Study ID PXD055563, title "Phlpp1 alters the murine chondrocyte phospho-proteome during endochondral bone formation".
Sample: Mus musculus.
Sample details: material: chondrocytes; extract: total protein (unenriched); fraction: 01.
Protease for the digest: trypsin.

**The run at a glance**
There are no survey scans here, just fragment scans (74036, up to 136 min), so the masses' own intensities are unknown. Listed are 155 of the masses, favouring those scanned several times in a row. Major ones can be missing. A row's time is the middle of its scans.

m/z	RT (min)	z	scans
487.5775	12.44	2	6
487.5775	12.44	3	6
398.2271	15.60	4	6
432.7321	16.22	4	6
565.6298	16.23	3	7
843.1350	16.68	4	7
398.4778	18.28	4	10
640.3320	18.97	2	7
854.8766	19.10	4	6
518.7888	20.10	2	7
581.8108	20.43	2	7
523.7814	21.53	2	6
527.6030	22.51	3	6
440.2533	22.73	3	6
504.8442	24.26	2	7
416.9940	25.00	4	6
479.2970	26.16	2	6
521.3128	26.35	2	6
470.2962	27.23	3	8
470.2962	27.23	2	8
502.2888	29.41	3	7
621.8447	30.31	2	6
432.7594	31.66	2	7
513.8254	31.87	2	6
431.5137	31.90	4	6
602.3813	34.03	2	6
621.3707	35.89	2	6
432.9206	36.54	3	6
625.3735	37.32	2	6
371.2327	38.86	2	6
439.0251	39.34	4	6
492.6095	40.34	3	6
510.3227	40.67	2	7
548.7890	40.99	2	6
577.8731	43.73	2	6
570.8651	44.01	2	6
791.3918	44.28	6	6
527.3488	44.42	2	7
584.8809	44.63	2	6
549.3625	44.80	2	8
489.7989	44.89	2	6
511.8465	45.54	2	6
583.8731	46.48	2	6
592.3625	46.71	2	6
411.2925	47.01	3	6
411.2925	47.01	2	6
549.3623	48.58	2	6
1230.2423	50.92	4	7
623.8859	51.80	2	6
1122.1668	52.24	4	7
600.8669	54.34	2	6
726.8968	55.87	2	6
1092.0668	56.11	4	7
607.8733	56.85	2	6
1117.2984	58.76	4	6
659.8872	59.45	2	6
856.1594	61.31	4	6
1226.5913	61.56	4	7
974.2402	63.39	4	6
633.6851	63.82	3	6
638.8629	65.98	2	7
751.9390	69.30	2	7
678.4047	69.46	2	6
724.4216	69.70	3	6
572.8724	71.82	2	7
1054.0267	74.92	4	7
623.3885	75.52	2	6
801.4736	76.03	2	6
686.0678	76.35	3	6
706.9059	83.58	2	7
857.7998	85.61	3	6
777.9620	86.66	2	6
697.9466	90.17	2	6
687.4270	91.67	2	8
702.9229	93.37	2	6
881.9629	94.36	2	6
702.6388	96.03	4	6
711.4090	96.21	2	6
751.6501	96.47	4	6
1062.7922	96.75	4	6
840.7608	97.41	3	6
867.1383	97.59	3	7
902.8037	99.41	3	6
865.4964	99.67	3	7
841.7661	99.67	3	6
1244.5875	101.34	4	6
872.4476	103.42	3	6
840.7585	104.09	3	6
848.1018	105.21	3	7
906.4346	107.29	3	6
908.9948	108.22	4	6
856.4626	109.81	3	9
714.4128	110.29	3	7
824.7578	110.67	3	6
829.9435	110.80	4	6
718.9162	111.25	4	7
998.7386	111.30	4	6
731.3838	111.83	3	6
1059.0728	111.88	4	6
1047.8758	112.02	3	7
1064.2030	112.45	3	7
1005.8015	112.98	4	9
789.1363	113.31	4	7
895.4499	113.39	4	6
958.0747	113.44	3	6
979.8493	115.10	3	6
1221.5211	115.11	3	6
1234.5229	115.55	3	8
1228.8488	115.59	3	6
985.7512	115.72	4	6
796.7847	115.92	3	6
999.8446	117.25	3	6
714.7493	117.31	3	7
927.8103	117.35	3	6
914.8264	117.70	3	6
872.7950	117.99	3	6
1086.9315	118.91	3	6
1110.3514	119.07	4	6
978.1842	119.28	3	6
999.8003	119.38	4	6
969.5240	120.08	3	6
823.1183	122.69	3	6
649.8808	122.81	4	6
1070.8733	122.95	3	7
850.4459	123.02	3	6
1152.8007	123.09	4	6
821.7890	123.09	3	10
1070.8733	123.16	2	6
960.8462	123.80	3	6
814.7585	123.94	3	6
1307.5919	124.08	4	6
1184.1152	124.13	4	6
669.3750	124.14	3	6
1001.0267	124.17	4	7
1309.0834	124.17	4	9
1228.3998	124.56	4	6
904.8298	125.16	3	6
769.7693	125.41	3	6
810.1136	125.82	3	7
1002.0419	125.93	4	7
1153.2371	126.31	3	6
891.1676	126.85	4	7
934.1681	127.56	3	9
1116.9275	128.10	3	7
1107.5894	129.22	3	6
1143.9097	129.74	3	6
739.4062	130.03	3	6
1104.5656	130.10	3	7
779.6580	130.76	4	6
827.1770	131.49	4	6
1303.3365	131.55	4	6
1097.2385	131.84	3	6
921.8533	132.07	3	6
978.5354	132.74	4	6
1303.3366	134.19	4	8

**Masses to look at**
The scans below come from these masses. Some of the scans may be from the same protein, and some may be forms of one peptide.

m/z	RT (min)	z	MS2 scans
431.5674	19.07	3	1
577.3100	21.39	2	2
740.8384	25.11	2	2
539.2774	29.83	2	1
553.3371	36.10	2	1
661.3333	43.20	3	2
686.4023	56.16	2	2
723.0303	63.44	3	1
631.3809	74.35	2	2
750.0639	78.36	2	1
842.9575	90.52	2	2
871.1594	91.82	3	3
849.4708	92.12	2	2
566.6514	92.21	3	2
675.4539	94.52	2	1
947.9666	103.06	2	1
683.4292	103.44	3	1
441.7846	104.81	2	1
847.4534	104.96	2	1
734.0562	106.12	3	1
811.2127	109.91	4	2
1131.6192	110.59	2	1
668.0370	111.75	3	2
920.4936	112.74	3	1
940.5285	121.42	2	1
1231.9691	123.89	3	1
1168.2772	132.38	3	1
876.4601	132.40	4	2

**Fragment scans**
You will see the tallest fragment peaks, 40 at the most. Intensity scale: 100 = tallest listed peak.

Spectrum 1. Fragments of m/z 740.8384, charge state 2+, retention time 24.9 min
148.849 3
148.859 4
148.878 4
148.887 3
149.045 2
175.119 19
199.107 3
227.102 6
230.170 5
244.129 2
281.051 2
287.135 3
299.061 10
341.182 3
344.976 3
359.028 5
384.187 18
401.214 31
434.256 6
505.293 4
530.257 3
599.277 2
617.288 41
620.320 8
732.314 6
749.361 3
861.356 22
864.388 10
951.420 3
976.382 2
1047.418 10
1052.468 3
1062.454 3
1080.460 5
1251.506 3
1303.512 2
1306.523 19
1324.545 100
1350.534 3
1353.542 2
Interpreted peaks:
175.119  y1 +R
401.214  y3 +PE
530.257  y4 +E
617.288  y5 +S
732.314  y6 +D
861.356  y7 +E
976.382  y8 +D
1047.418  y9 +A
434.256  b1 +(tmtpro)-E
505.293  b2 +A
620.320  b3 +D
749.361  b4 +E
864.388  b5 +D
951.420  b6 +S
1080.460  b7 +E
287.135  y2-NH3
384.187  y3-NH3
599.277  y5-H2O
1062.454  b7-H2O
1052.468  a7
199.107  int(EP-CO)
227.102  int(EP)
Possible sequences:
1. (tmtpro)-EADEDSEPER, 0.99
From: Ubiquitin carboxyl-terminal hydrolase 39 (Usp39, Q3TIX9)

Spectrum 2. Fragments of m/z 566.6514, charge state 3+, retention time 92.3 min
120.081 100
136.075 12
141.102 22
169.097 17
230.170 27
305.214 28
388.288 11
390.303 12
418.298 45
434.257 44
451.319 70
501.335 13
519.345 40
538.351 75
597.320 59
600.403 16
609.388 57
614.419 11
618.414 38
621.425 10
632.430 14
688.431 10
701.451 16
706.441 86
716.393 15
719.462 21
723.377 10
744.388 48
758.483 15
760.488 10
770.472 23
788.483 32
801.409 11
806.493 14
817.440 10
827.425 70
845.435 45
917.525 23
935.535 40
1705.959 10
Interpreted peaks:
451.319  y1 +K(tmtpro)
538.351  y2 +S
609.388  y3 +A
706.441  y4 +P
434.257  b1 +(tmtpro)-E
597.320  b2 +Y
744.388  b3 +F
845.435  b4 +T
688.431  y4-H2O
827.425  b4-H2O
716.393  a3
817.440  a4
141.102  int(PA-CO)
169.097  int(PA)
120.081  immonium F
136.075  immonium Y
305.214  intact tag
Possible sequences:
1. (tmtpro)-EYFTFPASK(tmtpro), 0.99
From: Afadin (Afdn, Q9QZQ1)

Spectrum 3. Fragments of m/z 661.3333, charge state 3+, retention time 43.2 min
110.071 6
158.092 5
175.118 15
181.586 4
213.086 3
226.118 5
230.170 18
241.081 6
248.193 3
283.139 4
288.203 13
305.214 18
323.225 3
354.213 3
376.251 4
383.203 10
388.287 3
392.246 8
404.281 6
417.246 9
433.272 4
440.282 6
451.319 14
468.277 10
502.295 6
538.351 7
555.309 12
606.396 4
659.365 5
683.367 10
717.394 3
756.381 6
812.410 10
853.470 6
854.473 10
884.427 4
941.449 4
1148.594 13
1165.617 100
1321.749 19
Interpreted peaks:
451.319  y1 +K(tmtpro)
538.351  y2 +S
392.246  b1 +(tmtpro)-S
555.309  b2 +Y
683.367  b3 +Q
812.410  b4 +E
941.449  b5 +E
305.214  intact tag
Possible sequences:
1. (tmtpro)-SYQEEEADSTSK(tmtpro), 0.99
From: Cell cycle checkpoint control protein RAD9A (Rad9a, Q9Z0F6)

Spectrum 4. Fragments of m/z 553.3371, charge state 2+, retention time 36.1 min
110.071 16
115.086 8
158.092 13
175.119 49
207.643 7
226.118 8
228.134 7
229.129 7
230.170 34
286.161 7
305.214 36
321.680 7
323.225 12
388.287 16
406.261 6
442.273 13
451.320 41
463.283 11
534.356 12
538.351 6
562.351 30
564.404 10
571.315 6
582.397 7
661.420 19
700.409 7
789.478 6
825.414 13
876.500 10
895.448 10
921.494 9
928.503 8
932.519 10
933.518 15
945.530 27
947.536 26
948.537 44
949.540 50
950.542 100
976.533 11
Interpreted peaks:
175.119  y1 +R
700.409  y7
406.261  b1 +(tmtpro)-T
463.283  b2 +G
562.351  b3 +V
661.420  b4 +V
789.478  b5 +Q
158.092  y1-NH3
229.129  y2-NH3
534.356  a3
305.214  intact tag
Possible sequences:
1. (tmtpro)-TGVVQAAR, 0.99
From: Alpha-catulin (Ctnnal1, O88327)

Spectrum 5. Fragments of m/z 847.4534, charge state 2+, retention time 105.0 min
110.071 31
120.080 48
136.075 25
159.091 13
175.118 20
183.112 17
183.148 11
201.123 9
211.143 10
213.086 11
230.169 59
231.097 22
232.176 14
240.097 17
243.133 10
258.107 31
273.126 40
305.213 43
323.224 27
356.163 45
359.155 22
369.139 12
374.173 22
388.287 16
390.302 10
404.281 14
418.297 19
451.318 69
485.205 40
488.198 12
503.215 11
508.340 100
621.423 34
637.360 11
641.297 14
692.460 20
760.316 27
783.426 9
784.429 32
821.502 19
Interpreted peaks:
451.318  y1 +K(tmtpro)
508.340  y2 +G
621.423  y3 +I
692.460  y4 +A
821.502  y5 +E
273.126  b2 +(ac)-MV
374.173  b3 +T
503.215  b4 +E
760.316  b6 +QE
356.163  b3-H2O
485.205  b4-H2O
183.112  int(VT-H2O)
201.123  int(VT)
213.086  int(TE-H2O)
231.097  int(TE)
240.097  int(EQ-H2O)
243.133  int(EI)
258.107  int(EQ)
359.155  int(TEQ)
488.198  int(TEQE)
305.213  intact tag
Possible sequences:
1. (ac)-MVTEQEIEAIGK(tmtpro), 0.99
From: Deoxyhypusine hydroxylase (Dohh, Q99LN9)

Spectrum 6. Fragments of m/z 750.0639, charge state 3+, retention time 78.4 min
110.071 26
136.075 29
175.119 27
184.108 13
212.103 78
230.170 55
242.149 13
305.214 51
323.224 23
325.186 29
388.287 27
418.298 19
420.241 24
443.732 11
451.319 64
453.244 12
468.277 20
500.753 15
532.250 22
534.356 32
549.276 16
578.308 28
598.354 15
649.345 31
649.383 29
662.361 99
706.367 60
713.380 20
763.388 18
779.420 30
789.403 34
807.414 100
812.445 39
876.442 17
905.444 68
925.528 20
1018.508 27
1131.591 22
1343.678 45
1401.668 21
Interpreted peaks:
451.319  y1 +K(tmtpro)
598.354  y2 +M(ox)
713.380  y3 +D
876.442  y4 +Y
420.241  b1 +(tmtpro)-D
578.308  b3 +GT
649.345  b4 +A
706.367  b5 +G
807.414  b6 +T
1018.508  b8 +PN
1131.591  b9 +L
534.356  y2-CH4SO
649.383  y3-CH4SO
812.445  y4-CH4SO
925.528  y5-CH4SO
763.388  y10-NH3²⁺
789.403  b6-H2O
779.420  a6
325.186  int(PNL)
453.244  int(PNLQ)
136.075  immonium Y
305.214  intact tag
Possible sequences:
1. (tmtpro)-DGTAGTPNLQLYDM(ox)K(tmtpro), 0.99
From: Eukaryotic translation initiation factor 2A (Eif2a, Q8BJW6)

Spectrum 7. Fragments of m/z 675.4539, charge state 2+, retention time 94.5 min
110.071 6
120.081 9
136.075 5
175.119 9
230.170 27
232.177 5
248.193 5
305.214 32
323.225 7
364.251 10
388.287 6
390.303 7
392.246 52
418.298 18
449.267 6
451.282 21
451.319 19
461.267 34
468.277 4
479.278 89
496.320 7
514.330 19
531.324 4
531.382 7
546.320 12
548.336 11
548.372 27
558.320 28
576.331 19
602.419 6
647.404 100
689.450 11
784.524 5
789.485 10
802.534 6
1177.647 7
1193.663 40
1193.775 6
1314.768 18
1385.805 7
Interpreted peaks:
451.319  y1 +K(tmtpro)
548.372  y2 +P
418.298  b1 +(tmtpro)-I
531.382  b2 +L
602.419  b3 +A
689.450  b4 +S
802.534  b5 +L
784.524  b5-H2O
390.303  a1
305.214  intact tag
Possible sequences:
1. (tmtpro)-ILASLPK(tmtpro), 0.75
2. (tmtpro)-LLASLPK(tmtpro), 0.10
These differ only by I and L, which have the same mass.
From: Peroxisomal N(1)-acetyl-spermine/spermidine oxidase (Paox, Q8C0L6)

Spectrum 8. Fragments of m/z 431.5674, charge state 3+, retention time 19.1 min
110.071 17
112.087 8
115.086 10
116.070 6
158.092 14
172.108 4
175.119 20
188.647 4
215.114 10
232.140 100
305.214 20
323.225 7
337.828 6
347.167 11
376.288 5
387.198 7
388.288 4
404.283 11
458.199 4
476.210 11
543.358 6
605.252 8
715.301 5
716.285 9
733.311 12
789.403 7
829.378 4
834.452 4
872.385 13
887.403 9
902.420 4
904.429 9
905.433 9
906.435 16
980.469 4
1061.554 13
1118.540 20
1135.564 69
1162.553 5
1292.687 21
Interpreted peaks:
175.119  y1 +R
232.140  y2 +G
347.167  y3 +D
476.210  y4 +E
605.252  y5 +E
733.311  y6 +Q
404.283  b1 +(tmtpro)-V
1061.554  b6
158.092  y1-NH3
215.114  y2-NH3
458.199  y4-H2O
715.301  y6-H2O
716.285  y6-NH3
872.385  y7-NH3
543.358  b2-NH3
376.288  a1
1292.687  precursor
112.087  immonium R-NH3
305.214  intact tag
Possible sequences:
1. (tmtpro)-VRQEEDGR, 0.99
From: Afadin (Afdn, Q9QZQ1)

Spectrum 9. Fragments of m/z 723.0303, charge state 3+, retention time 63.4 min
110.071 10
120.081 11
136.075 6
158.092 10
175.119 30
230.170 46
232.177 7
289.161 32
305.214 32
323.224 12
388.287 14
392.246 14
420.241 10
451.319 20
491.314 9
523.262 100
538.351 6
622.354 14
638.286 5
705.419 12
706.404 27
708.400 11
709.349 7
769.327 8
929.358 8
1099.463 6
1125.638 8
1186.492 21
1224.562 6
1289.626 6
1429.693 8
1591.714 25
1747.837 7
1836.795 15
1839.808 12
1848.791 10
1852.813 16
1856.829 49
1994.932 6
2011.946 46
Interpreted peaks:
175.119  y1 +R
523.262  y5
638.286  y6 +D
769.327  y7 +M
929.358  y8 +C(cam)
1099.463  y10 +GI
1186.492  y11 +S
1747.837  y13 +K(tmtpro)E
420.241  b1 +(tmtpro)-D
1125.638  b5
158.092  y1-NH3
392.246  a1
706.404  int(K(tmtpro)ESG)
120.081  immonium F
305.214  intact tag
Possible sequences:
1. (tmtpro)-DK(tmtpro)ESGIC(cam)MDSGGFR, 0.99
From: Secernin-2 (Scrn2, Q8VCA8)

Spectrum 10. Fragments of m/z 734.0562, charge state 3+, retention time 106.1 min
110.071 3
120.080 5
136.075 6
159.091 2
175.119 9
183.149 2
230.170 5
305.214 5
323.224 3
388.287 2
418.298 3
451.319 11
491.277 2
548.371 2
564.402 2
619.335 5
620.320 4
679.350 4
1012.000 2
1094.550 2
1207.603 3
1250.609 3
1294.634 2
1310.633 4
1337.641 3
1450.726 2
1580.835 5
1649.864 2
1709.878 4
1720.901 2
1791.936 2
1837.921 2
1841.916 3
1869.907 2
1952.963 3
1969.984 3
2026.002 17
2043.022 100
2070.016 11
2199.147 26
Interpreted peaks:
175.119  y1 +R
679.350  y6
1580.835  y14
1709.878  y15 +E
491.277  b2 +(tmtpro)-GE
620.320  b3 +E
1649.864  b12
1720.901  b13 +A
1791.936  b14 +A
1250.609  y11-NH3
1337.641  y12-NH3
1450.726  y13-NH3
136.075  immonium Y
305.214  intact tag
Possible sequences:
1. (tmtpro)-GEELLSPLNLEQAAYAR with a sodium ion in place of a proton (+21.982 Da); the site is not settled, 0.40
2. another sequence or form, 0.60
From: Unconventional myosin-Ic (Myo1c, Q9WTI7), if the peptide is right

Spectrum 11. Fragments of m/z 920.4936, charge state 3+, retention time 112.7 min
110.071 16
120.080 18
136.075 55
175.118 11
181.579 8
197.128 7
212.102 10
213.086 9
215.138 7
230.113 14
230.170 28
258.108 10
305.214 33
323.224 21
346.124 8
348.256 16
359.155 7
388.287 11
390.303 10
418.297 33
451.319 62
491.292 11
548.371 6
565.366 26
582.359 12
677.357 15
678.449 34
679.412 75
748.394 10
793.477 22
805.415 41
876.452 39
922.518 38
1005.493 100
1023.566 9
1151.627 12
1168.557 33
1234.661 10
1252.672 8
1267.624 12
Interpreted peaks:
451.319  y1 +K(tmtpro)
582.359  y2 +M
679.412  y3 +P
418.297  b1 +(tmtpro)-L
565.366  b2 +F
678.449  b3 +L
793.477  b4 +N(deam)
922.518  b5 +E
1023.566  b6 +T
1151.627  b7 +Q
1252.672  b8 +T
1234.661  b8-H2O
390.303  a1
197.128  int(IT-H2O)
212.102  int(TQ-H2O)
215.138  int(IT)
230.113  int(TQ)
258.108  int(QE)
346.124  int(N(deam)ET)
359.155  int(ETQ)
120.080  immonium F
305.214  intact tag
Possible sequences:
1. (tmtpro)-LFLN(deam)ETQTQEITEDIPMK(tmtpro), 0.99
From: Isoleucine--tRNA ligase, cytoplasmic (Iars1, Q8BU30)

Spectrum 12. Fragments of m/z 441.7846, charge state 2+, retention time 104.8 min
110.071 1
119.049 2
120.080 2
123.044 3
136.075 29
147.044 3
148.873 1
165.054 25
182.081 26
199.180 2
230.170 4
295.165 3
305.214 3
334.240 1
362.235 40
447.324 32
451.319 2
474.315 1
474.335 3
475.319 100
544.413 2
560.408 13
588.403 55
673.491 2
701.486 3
Interpreted peaks: -
Possible sequences: no peptide assigned

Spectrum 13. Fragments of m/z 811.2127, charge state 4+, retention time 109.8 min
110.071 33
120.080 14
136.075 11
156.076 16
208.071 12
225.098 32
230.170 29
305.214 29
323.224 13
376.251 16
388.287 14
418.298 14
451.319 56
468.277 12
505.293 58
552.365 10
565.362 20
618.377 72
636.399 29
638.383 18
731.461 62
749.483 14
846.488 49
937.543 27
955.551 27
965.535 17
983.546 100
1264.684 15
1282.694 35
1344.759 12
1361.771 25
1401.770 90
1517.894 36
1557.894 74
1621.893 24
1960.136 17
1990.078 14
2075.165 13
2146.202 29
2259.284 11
Interpreted peaks:
451.319  y1 +K(tmtpro)
565.362  y2 +N
636.399  y3 +A
749.483  y4 +L
1517.894  y10
1960.136  y14
2075.165  y15 +D
2146.202  y16 +A
2259.284  y17 +L
376.251  b1 +(tmtpro)-A
505.293  b2 +E
618.377  b3 +I
731.461  b4 +I
846.488  b5 +N(deam)
983.546  b6 +H
1282.694  b9 +LAD
965.535  b6-H2O
1264.684  b9-H2O
955.551  a6
110.071  immonium H
305.214  intact tag
Possible sequences:
1. (tmtpro)-AEIIN(deam)HLADLLTDQREEILLANK(tmtpro), 0.99
From: Delta-1-pyrroline-5-carboxylate synthase (Aldh18a1, Q9Z110)

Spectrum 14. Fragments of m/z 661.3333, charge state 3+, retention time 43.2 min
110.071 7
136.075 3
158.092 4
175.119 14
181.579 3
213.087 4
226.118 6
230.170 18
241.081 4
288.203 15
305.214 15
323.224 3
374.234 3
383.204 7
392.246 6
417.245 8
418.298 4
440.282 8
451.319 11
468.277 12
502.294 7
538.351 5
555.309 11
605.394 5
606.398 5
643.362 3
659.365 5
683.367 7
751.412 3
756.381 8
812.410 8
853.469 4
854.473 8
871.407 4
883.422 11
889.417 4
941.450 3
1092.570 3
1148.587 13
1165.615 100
Same precursor as scan 3 and at about the same time. Shared peaks include scan 3's b1, b2, b3, b4, b5, y1 and y2.
Interpreted peaks:
451.319  y1 +K(tmtpro)
538.351  y2 +S
392.246  b1 +(tmtpro)-S
555.309  b2 +Y
683.367  b3 +Q
812.410  b4 +E
941.450  b5 +E
136.075  immonium Y
305.214  intact tag
Possible sequences:
1. (tmtpro)-SYQEEEADSTSK(tmtpro), 0.90
From: Cell cycle checkpoint control protein RAD9A (Rad9a, Q9Z0F6)

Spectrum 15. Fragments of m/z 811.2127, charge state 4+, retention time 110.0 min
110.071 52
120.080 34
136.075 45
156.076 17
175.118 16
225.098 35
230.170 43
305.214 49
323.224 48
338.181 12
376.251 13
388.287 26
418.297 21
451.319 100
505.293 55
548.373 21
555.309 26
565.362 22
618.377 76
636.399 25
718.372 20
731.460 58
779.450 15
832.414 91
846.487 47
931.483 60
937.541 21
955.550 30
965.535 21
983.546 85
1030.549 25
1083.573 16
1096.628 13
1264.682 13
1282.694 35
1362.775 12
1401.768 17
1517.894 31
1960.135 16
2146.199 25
The same precursor as scan 13 and at about the same time. Recurring here: scan 13's b6, b9, y1, y2, y3, y10, y14 and y16.
Interpreted peaks:
451.319  y1 +K(tmtpro)
565.362  y2 +N
636.399  y3 +A
1517.894  y10
1960.135  y14
2146.199  y16 +AD
376.251  b1 +(tmtpro)-A
505.293  b2 +E
618.377  b3 +I
731.460  b4 +I
846.487  b5 +N(deam)
983.546  b6 +H
1096.628  b7 +L
1282.694  b9 +AD
965.535  b6-H2O
1264.682  b9-H2O
955.550  a6
110.071  immonium H
305.214  intact tag
Possible sequences:
1. (tmtpro)-AEIIN(deam)HLADLLTDQREEILLANK(tmtpro), 0.99
From: Delta-1-pyrroline-5-carboxylate synthase (Aldh18a1, Q9Z110)

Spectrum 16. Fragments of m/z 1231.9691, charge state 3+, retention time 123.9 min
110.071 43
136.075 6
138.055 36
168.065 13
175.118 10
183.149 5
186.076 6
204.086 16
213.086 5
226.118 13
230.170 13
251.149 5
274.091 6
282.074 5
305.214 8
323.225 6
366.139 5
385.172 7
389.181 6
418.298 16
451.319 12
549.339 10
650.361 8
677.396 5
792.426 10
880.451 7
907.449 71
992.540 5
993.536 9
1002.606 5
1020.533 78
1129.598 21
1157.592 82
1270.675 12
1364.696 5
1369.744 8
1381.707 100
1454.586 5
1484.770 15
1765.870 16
Interpreted peaks:
175.118  y1 +R
650.361  y5
880.451  y7 +TE
993.536  y8 +L
1381.707  y11 +PQY
1765.870  y15
418.298  b1 +(tmtpro)-L
549.339  b2 +M
677.396  b3 +Q
792.426  b4 +D
907.449  b5 +D
1020.533  b6 +L
1157.592  b7 +H
1270.675  b8 +I
1369.744  b9 +V
1484.770  b10 +D
992.540  a6
1129.598  a7
213.086  int(DP)
226.118  int(PQ)
251.149  int(LH)
385.172  int(PTAD)
389.181  int(PQY)
110.071  immonium H
136.075  immonium Y
305.214  intact tag
Possible sequences:
1. (tmtpro)-LMQDDLHIVDSLELPTADPQYLTELAQYR as its M+2 isotope, 0.99
From: Large ribosomal subunit protein uL4m (Mrpl4, Q9DCU6)

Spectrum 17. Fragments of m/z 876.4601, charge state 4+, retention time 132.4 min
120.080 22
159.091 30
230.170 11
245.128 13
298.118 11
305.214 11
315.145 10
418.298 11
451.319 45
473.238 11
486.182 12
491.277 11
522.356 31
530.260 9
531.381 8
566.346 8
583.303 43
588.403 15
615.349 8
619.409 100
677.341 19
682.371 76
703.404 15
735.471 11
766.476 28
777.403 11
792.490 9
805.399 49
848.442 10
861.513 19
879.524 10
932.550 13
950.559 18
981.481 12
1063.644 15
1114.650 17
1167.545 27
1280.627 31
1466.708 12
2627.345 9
Interpreted peaks:
451.319  y1 +K(tmtpro)
522.356  y2 +A
619.409  y3 +P
766.476  y4 +F
583.303  b2 +(tmtpro)-YD
682.371  b3 +V
981.481  b6 +PSN(deam)
1167.545  b8 +GE
1280.627  b9 +L
1466.708  b10 +W
848.442  b5-H2O
245.128  int(PF)
315.145  int(WQ)
473.238  int(PFLD)
486.182  int(PSN(deam)GE)
530.260  int(PFLDG)
120.080  immonium F
159.091  immonium W
305.214  intact tag
Possible sequences:
1. (tmtpro)-YDVPSN(deam)GELWQVSWQPFLDGIFPAK(tmtpro), 0.90
From: Eukaryotic translation initiation factor 2A (Eif2a, Q8BJW6)

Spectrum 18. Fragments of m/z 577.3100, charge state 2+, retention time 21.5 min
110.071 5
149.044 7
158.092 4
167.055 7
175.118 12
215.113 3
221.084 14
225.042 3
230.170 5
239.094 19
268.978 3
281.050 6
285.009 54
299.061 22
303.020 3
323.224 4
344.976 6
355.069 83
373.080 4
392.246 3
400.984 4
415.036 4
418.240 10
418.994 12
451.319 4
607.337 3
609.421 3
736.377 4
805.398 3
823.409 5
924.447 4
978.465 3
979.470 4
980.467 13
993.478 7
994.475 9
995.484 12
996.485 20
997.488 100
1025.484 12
Interpreted peaks:
175.118  y1 +R
418.240  y4 +SVG
392.246  b1 +(tmtpro)-S
607.337  b3 +SQ
736.377  b4 +E
823.409  b5 +S
158.092  y1-NH3
215.113  y2-NH3
805.398  b5-H2O
Possible sequences:
1. (tmtpro)-SSQESVGR, 0.80
2. another sequence or form, 0.20
From: Delta-1-pyrroline-5-carboxylate synthase (Aldh18a1, Q9Z110), if the peptide is right

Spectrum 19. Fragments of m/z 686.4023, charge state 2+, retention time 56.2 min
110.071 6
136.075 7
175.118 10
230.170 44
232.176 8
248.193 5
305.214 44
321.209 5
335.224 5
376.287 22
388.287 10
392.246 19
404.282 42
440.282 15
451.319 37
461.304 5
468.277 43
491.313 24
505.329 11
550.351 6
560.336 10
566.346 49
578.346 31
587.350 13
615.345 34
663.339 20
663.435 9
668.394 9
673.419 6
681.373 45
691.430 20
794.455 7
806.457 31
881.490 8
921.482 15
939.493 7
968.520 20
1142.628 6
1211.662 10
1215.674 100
Interpreted peaks:
451.319  y1 +K(tmtpro)
566.346  y2 +D
681.373  y3 +N(deam)
794.455  y4 +I
881.490  y5 +S
968.520  y6 +S
404.282  b1 +(tmtpro)-V
491.313  b2 +S
578.346  b3 +S
691.430  b4 +I
806.457  b5 +N(deam)
921.482  b6 +D
560.336  b3-H2O
673.419  b4-H2O
376.287  a1
550.351  a3
663.435  a4
305.214  intact tag
Possible sequences:
1. (tmtpro)-VSSIN(deam)DK(tmtpro), 0.99
From: Unconventional myosin-Ic (Myo1c, Q9WTI7)

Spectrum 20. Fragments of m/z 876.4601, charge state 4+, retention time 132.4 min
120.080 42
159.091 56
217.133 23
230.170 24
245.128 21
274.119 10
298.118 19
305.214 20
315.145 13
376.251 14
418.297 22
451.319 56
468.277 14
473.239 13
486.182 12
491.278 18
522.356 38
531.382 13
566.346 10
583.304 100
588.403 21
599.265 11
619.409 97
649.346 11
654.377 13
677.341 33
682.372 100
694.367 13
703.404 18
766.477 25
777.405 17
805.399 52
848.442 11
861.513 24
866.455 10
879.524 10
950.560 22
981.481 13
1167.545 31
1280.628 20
The same precursor as scan 17 and at about the same time. The peaks in common include scan 17's b3, b6, b8, b9, y1, y2, y3 and y4.
Interpreted peaks:
451.319  y1 +K(tmtpro)
522.356  y2 +A
619.409  y3 +P
766.477  y4 +F
468.277  b1 +(tmtpro)-Y
583.304  b2 +D
682.372  b3 +V
866.455  b5 +PS
981.481  b6 +N(deam)
1167.545  b8 +GE
1280.628  b9 +L
848.442  b5-H2O
654.377  a3
217.133  int(PF-CO)
245.128  int(PF)
274.119  int(SW)
315.145  int(WQ)
473.239  int(PFLD)
486.182  int(PSN(deam)GE)
599.265  int(PSN(deam)GEL)
120.080  immonium F
159.091  immonium W
305.214  intact tag
Possible sequences:
1. (tmtpro)-YDVPSN(deam)GELWQVSWQPFLDGIFPAK(tmtpro), 0.90
From: Eukaryotic translation initiation factor 2A (Eif2a, Q8BJW6)

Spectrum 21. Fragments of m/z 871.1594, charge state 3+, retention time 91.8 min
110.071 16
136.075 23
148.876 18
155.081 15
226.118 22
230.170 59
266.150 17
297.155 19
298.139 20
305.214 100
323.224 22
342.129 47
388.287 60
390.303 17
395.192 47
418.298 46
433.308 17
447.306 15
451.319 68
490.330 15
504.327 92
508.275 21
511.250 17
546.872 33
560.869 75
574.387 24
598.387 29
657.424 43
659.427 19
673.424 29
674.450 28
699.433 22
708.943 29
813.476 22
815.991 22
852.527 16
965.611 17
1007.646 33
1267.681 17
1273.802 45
Interpreted peaks:
451.319  y1 +K(tmtpro)
598.387  y2 +F
699.433  y3 +T
813.476  y4 +N
1267.681  y8
674.450  b3 +QLK(tmtpro)
433.308  y1-H2O
657.424  b3-NH3
136.075  immonium Y
305.214  intact tag
Possible sequences:
1. QLK(tmtpro)PPAELYPEDINTFK(tmtpro), 0.90
From: MICOS complex subunit Mic60 (Immt, Q8CAQ8)

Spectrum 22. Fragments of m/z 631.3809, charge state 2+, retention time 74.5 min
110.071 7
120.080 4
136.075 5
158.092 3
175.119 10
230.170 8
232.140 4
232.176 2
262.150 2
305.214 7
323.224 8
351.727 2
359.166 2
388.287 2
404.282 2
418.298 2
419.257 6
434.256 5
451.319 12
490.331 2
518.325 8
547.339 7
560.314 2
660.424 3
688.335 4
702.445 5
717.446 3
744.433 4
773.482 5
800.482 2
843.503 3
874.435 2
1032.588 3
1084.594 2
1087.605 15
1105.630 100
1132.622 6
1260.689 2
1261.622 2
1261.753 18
Interpreted peaks:
175.119  y1 +R
262.150  y2 +S
560.314  y5 +ALN
744.433  y7 +IA
843.503  y8 +V
419.257  b1 +(tmtpro)-N
518.325  b2 +V
702.445  b4 +IA
773.482  b5 +A
158.092  y1-NH3
359.166  y3-NH3
490.331  a2
1261.753  precursor
305.214  intact tag
Possible sequences:
1. (tmtpro)-NVIAALNSR, 0.99
From: ER membrane protein complex subunit 1 (Emc1, Q8C7X2)

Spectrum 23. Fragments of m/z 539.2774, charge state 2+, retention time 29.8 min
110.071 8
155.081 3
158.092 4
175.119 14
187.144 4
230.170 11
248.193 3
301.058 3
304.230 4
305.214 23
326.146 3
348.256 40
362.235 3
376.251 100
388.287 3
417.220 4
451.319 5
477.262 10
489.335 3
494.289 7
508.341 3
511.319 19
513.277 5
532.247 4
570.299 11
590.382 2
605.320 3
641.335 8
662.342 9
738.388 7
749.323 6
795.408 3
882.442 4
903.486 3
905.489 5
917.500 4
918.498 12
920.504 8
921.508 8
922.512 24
Interpreted peaks: -
Possible sequences: no reliable match

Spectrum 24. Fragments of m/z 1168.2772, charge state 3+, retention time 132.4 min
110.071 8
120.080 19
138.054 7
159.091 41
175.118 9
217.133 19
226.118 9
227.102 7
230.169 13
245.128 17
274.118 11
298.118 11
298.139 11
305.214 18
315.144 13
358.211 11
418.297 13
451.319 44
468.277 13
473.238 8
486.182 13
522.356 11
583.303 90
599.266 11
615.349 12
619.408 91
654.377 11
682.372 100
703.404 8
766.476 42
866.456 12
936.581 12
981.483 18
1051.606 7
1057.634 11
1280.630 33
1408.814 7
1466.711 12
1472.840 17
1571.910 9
The same neutral mass as scan 17, in a different charge state and at about the same time. The peaks in common include that scan's b3, b6, b9, b10, y1, y2, y3 and y4.
Interpreted peaks:
451.319  y1 +K(tmtpro)
522.356  y2 +A
619.408  y3 +P
766.476  y4 +F
936.581  y6 +GI
1051.606  y7 +D
1408.814  y10 +PFL
468.277  b1 +(tmtpro)-Y
583.303  b2 +D
682.372  b3 +V
866.456  b5 +PS
981.483  b6 +N(deam)
1280.630  b9 +GEL
1466.711  b10 +W
654.377  a3
217.133  int(PF-CO)
226.118  int(QP)
245.128  int(PF)
274.118  int(SW)
315.144  int(WQ)
358.211  int(PFL)
473.238  int(PFLD)
486.182  int(PSN(deam)GE)
599.266  int(PSN(deam)GEL)
120.080  immonium F
159.091  immonium W
305.214  intact tag
Possible sequences:
1. (tmtpro)-YDVPSN(deam)GELWQVSWQPFLDGIFPAK(tmtpro), 0.99
From: Eukaryotic translation initiation factor 2A (Eif2a, Q8BJW6)

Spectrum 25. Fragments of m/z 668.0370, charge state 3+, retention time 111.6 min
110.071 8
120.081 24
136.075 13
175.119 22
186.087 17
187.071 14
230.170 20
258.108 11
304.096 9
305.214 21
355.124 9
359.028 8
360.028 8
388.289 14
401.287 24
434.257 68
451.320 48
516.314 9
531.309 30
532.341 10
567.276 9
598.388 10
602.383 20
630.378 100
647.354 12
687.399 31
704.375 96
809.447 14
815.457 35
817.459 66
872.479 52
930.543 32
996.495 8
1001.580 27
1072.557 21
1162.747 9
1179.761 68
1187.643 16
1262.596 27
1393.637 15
Interpreted peaks:
175.119  y1 +R
401.287  y3 +LL
516.314  y4 +D
647.354  y5 +M
704.375  y6 +G
817.459  y7 +L
930.543  y8 +L
1001.580  y9 +A
1187.643  y11 +GE
434.257  b1 +(tmtpro)-E
531.309  b2 +P
630.378  b3 +V
687.399  b4 +G
815.457  b5 +Q
872.479  b6 +G
1072.557  b8 +EA
602.383  a3
186.087  int(GQ)
187.071  int(GE)
258.108  int(GEA)
304.096  int(GMD)
305.214  intact tag
Possible sequences:
1. (tmtpro)-EPVGQGEALLGMDLLR, 0.99
From: Secernin-2 (Scrn2, Q8VCA8)

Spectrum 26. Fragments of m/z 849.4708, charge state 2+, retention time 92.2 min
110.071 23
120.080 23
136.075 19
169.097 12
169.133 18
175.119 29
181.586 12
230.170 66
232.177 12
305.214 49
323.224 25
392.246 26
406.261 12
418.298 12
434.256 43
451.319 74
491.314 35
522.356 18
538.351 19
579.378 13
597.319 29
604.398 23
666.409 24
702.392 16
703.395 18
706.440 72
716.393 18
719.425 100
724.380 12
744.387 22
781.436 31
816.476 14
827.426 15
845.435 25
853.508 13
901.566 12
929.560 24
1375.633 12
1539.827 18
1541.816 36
Same neutral mass as scan 2, in a different charge state and at about the same time. Shared peaks include that scan's b1, b2, b3, b4, y1, y2 and y4.
Interpreted peaks:
451.319  y1 +K(tmtpro)
538.351  y2 +S
706.440  y4 +PA
853.508  y5 +F
434.256  b1 +(tmtpro)-E
597.319  b2 +Y
744.387  b3 +F
845.435  b4 +T
827.426  b4-H2O
406.261  a1
716.393  a3
120.080  immonium F
136.075  immonium Y
305.214  intact tag
Possible sequences:
1. (tmtpro)-EYFTFPASK(tmtpro), 0.99
From: Afadin (Afdn, Q9QZQ1)
Another precursor seems to contribute: (tmtpro)-SVIDPIPAPVGDSNVDSGAK(tmtpro)/3 at m/z 849.47, with b2 491.314, y2 522.356, y3 579.378, b3 604.398, y4 666.409, b4 719.425, y5 781.436, b5 816.476, b6 929.560

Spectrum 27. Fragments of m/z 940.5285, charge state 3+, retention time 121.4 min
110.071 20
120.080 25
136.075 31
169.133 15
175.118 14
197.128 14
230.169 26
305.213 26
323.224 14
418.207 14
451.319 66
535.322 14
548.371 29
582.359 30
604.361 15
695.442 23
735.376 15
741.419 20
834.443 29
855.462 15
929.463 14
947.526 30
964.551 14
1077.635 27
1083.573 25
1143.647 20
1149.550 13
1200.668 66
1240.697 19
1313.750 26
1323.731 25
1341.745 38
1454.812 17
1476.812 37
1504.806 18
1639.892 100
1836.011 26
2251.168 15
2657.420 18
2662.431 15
Interpreted peaks:
175.118  y1 +R
735.376  y6
834.443  y7 +V
947.526  y8 +L
1143.647  y10 +PV
1200.668  y11 +G
1313.750  y12 +I
1476.812  y13 +Y
964.551  b5
1077.635  b6 +I
1240.697  b7 +Y
1341.745  b8 +T
1504.806  b9 +Y
418.207  y3-NH3
1836.011  y16-H2O
1323.731  b8-H2O
169.133  int(PV-CO)
197.128  int(PV)
120.080  immonium F
136.075  immonium Y
305.213  intact tag
Possible sequences:
1. (tmtpro)-FRENLIYTYIGPVLVSVNPYR as its M+2 isotope, 0.99
From: Unconventional myosin-Ic (Myo1c, Q9WTI7)

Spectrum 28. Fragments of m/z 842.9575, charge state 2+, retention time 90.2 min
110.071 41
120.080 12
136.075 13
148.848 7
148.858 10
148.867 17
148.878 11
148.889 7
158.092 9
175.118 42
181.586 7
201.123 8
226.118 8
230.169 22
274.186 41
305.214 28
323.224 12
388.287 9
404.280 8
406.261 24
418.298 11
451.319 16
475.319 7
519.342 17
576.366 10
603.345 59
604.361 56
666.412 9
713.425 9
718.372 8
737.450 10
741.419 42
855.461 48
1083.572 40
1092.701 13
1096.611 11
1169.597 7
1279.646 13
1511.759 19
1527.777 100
Interpreted peaks:
175.118  y1 +R
274.186  y2 +V
603.345  y5 +SLE
718.372  y6 +D
1279.646  y11
406.261  b1 +(tmtpro)-T
519.342  b2 +L
666.412  b3 +F
737.450  b4 +A
1169.597  b8
158.092  y1-NH3
120.080  immonium F
305.214  intact tag
Possible sequences:
1. (tmtpro)-TLFATEDSLEVR, 0.99
From: Unconventional myosin-Ic (Myo1c, Q9WTI7)

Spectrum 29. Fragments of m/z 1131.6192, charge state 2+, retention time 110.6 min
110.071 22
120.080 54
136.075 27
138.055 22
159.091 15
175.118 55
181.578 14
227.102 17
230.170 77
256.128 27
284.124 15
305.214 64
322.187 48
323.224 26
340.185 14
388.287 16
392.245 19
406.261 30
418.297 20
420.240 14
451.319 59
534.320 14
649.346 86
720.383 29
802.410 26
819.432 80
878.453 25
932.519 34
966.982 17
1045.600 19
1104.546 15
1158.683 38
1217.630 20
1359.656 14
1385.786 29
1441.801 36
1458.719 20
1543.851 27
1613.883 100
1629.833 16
Interpreted peaks:
175.118  y1 +R
322.187  y2 +F
819.432  y7
932.519  y8 +L
1045.600  y9 +I
1158.683  y10 +L
1441.801  y13 +GPE
1613.883  y15 +AT
406.261  b1 +(tmtpro)-T
534.320  b2 +Q
649.346  b3 +D
720.383  b4 +A
878.453  b6 +TG
1104.546  b8 +PE
1217.630  b9 +L
802.410  y7-NH3
227.102  int(PE)
256.128  int(TGP)
284.124  int(GPE)
340.185  int(PEL)
120.080  immonium F
305.214  intact tag
Possible sequences:
1. (tmtpro)-TQDATGPELILPASIEFR, 0.99
From: Afadin (Afdn, Q9QZQ1)

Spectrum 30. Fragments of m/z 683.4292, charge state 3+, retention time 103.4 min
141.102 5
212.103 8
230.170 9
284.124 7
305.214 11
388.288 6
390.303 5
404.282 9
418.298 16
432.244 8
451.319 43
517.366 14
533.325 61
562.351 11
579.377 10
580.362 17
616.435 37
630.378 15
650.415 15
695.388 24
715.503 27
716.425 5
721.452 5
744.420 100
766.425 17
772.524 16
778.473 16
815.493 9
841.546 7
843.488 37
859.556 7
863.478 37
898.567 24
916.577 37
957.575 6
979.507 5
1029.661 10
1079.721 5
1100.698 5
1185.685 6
Interpreted peaks:
451.319  y1 +K(tmtpro)
579.377  y2 +Q
650.415  y3 +A
721.452  y4 +A
778.473  y5 +G
404.282  b1 +(tmtpro)-V
517.366  b2 +L
616.435  b3 +V
715.503  b4 +V
772.524  b5 +G
859.556  b6 +S
916.577  b7 +G
1029.661  b8 +I
1100.698  b9 +A
562.351  y2-NH3
841.546  b6-H2O
898.567  b7-H2O
305.214  intact tag
Possible sequences:
1. (tmtpro)-VLVVGSGIAGLGAAQK(tmtpro), 0.99
From: Peroxisomal N(1)-acetyl-spermine/spermidine oxidase (Paox, Q8C0L6)
Another precursor seems to contribute: (tmtpro)-IDPNVLLDPADEK(tmtpro)/3 at m/z 683.06, with b2 533.325, y2 580.362, b3 630.378, y3 695.388, b4 744.420, y4 766.425, b5 843.488, y5 863.478

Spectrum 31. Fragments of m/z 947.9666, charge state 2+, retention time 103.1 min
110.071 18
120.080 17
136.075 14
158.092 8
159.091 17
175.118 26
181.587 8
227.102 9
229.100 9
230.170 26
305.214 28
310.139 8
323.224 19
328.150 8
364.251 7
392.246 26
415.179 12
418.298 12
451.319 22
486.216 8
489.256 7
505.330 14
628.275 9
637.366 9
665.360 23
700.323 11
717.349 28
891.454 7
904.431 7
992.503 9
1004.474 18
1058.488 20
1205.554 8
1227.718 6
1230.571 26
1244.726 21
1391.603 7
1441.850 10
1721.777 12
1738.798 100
Interpreted peaks:
175.118  y1 +R
489.256  y4 +WAG
717.349  y6 +PM
1004.474  y8 +TW
1230.571  y10 +PE
392.246  b1 +(tmtpro)-S
505.330  b2 +L
665.360  b3 +C(cam)
891.454  b5 +PE
992.503  b6 +T
158.092  y1-NH3
700.323  y6-NH3
364.251  a1
637.366  a3
310.139  int(PET-H2O)
328.150  int(PET)
415.179  int(WPM)
486.216  int(PMWA)
159.091  immonium W
305.214  intact tag
Possible sequences:
1. (tmtpro)-SLC(cam)PETWPMWAGR, 0.99
From: Unconventional myosin-Ic (Myo1c, Q9WTI7)

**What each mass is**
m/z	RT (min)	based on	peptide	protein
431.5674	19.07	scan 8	(tmtpro)-VRQEEDGR	Afdn
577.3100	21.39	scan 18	(tmtpro)-SSQESVGR (uncertain)	Aldh18a1, if the peptide is right
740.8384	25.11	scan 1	(tmtpro)-EADEDSEPER	Usp39
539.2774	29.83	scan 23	unlabelled	-
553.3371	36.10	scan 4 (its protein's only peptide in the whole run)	(tmtpro)-TGVVQAAR	Ctnnal1 (rests on one peptide)
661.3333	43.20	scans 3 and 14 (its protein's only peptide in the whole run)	(tmtpro)-SYQEEEADSTSK(tmtpro)	Rad9a (rests on one peptide)
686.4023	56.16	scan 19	(tmtpro)-VSSIN(deam)DK(tmtpro)	Myo1c
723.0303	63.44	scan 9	(tmtpro)-DK(tmtpro)ESGIC(cam)MDSGGFR	Scrn2
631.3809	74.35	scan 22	(tmtpro)-NVIAALNSR	Emc1
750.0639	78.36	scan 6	(tmtpro)-DGTAGTPNLQLYDM(ox)K(tmtpro)	Eif2a
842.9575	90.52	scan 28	(tmtpro)-TLFATEDSLEVR	Myo1c
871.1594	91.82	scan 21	QLK(tmtpro)PPAELYPEDINTFK(tmtpro)	Immt
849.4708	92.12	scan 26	(tmtpro)-EYFTFPASK(tmtpro)	Afdn
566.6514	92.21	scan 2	(tmtpro)-EYFTFPASK(tmtpro)	Afdn
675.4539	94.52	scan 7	(tmtpro)-ILASLPK(tmtpro) (I or L uncertain)	Paox
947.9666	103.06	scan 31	(tmtpro)-SLC(cam)PETWPMWAGR	Myo1c
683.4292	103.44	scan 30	(tmtpro)-VLVVGSGIAGLGAAQK(tmtpro)	Paox
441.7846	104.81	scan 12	unlabelled	-
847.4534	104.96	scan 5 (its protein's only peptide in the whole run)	(ac)-MVTEQEIEAIGK(tmtpro)	Dohh (rests on one peptide)
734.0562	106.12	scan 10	(tmtpro)-GEELLSPLNLEQAAYAR + a sodium ion in place of a proton (+21.982 Da) (site open) (only a guess)	Myo1c, if the peptide is right
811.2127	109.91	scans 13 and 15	(tmtpro)-AEIIN(deam)HLADLLTDQREEILLANK(tmtpro)	Aldh18a1
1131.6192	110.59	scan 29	(tmtpro)-TQDATGPELILPASIEFR	Afdn
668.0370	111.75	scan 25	(tmtpro)-EPVGQGEALLGMDLLR	Scrn2
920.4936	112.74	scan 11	(tmtpro)-LFLN(deam)ETQTQEITEDIPMK(tmtpro)	Iars1
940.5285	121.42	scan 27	(tmtpro)-FRENLIYTYIGPVLVSVNPYR as its M+2 isotope	Myo1c
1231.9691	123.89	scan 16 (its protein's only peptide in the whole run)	(tmtpro)-LMQDDLHIVDSLELPTADPQYLTELAQYR as its M+2 isotope	Mrpl4 (rests on one peptide)
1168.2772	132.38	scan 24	(tmtpro)-YDVPSN(deam)GELWQVSWQPFLDGIFPAK(tmtpro)	Eif2a
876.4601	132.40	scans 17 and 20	(tmtpro)-YDVPSN(deam)GELWQVSWQPFLDGIFPAK(tmtpro)	Eif2a

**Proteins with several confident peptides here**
- Scans 2, 8, 26 and 29: 3 peptides of Afadin (Afdn, Q9QZQ1). These scans cover residues 591-608, 1229-1237 and 1626-1633 of its 1820 residues.
- Scans 6, 17, 20 and 24: 2 peptides of Eukaryotic translation initiation factor 2A (Eif2a, Q8BJW6). These scans cover residues 101-115 and 400-424 of its 581 residues.
- Scans 7 and 30: 2 peptides of Peroxisomal N(1)-acetyl-spermine/spermidine oxidase (Paox, Q8C0L6). These scans cover residues 8-23 and 225-231 of its 504 residues.
- Scans 9 and 25: 2 peptides of Secernin-2 (Scrn2, Q8VCA8). These scans cover residues 104-119 and 271-284 of its 425 residues.
- Scans 19, 27, 28 and 31: 4 peptides of Unconventional myosin-Ic (Myo1c, Q9WTI7). These scans cover residues 71-91, 275-281, 677-689 and 722-733 of its 1063 residues. Scan 10 may belong here too.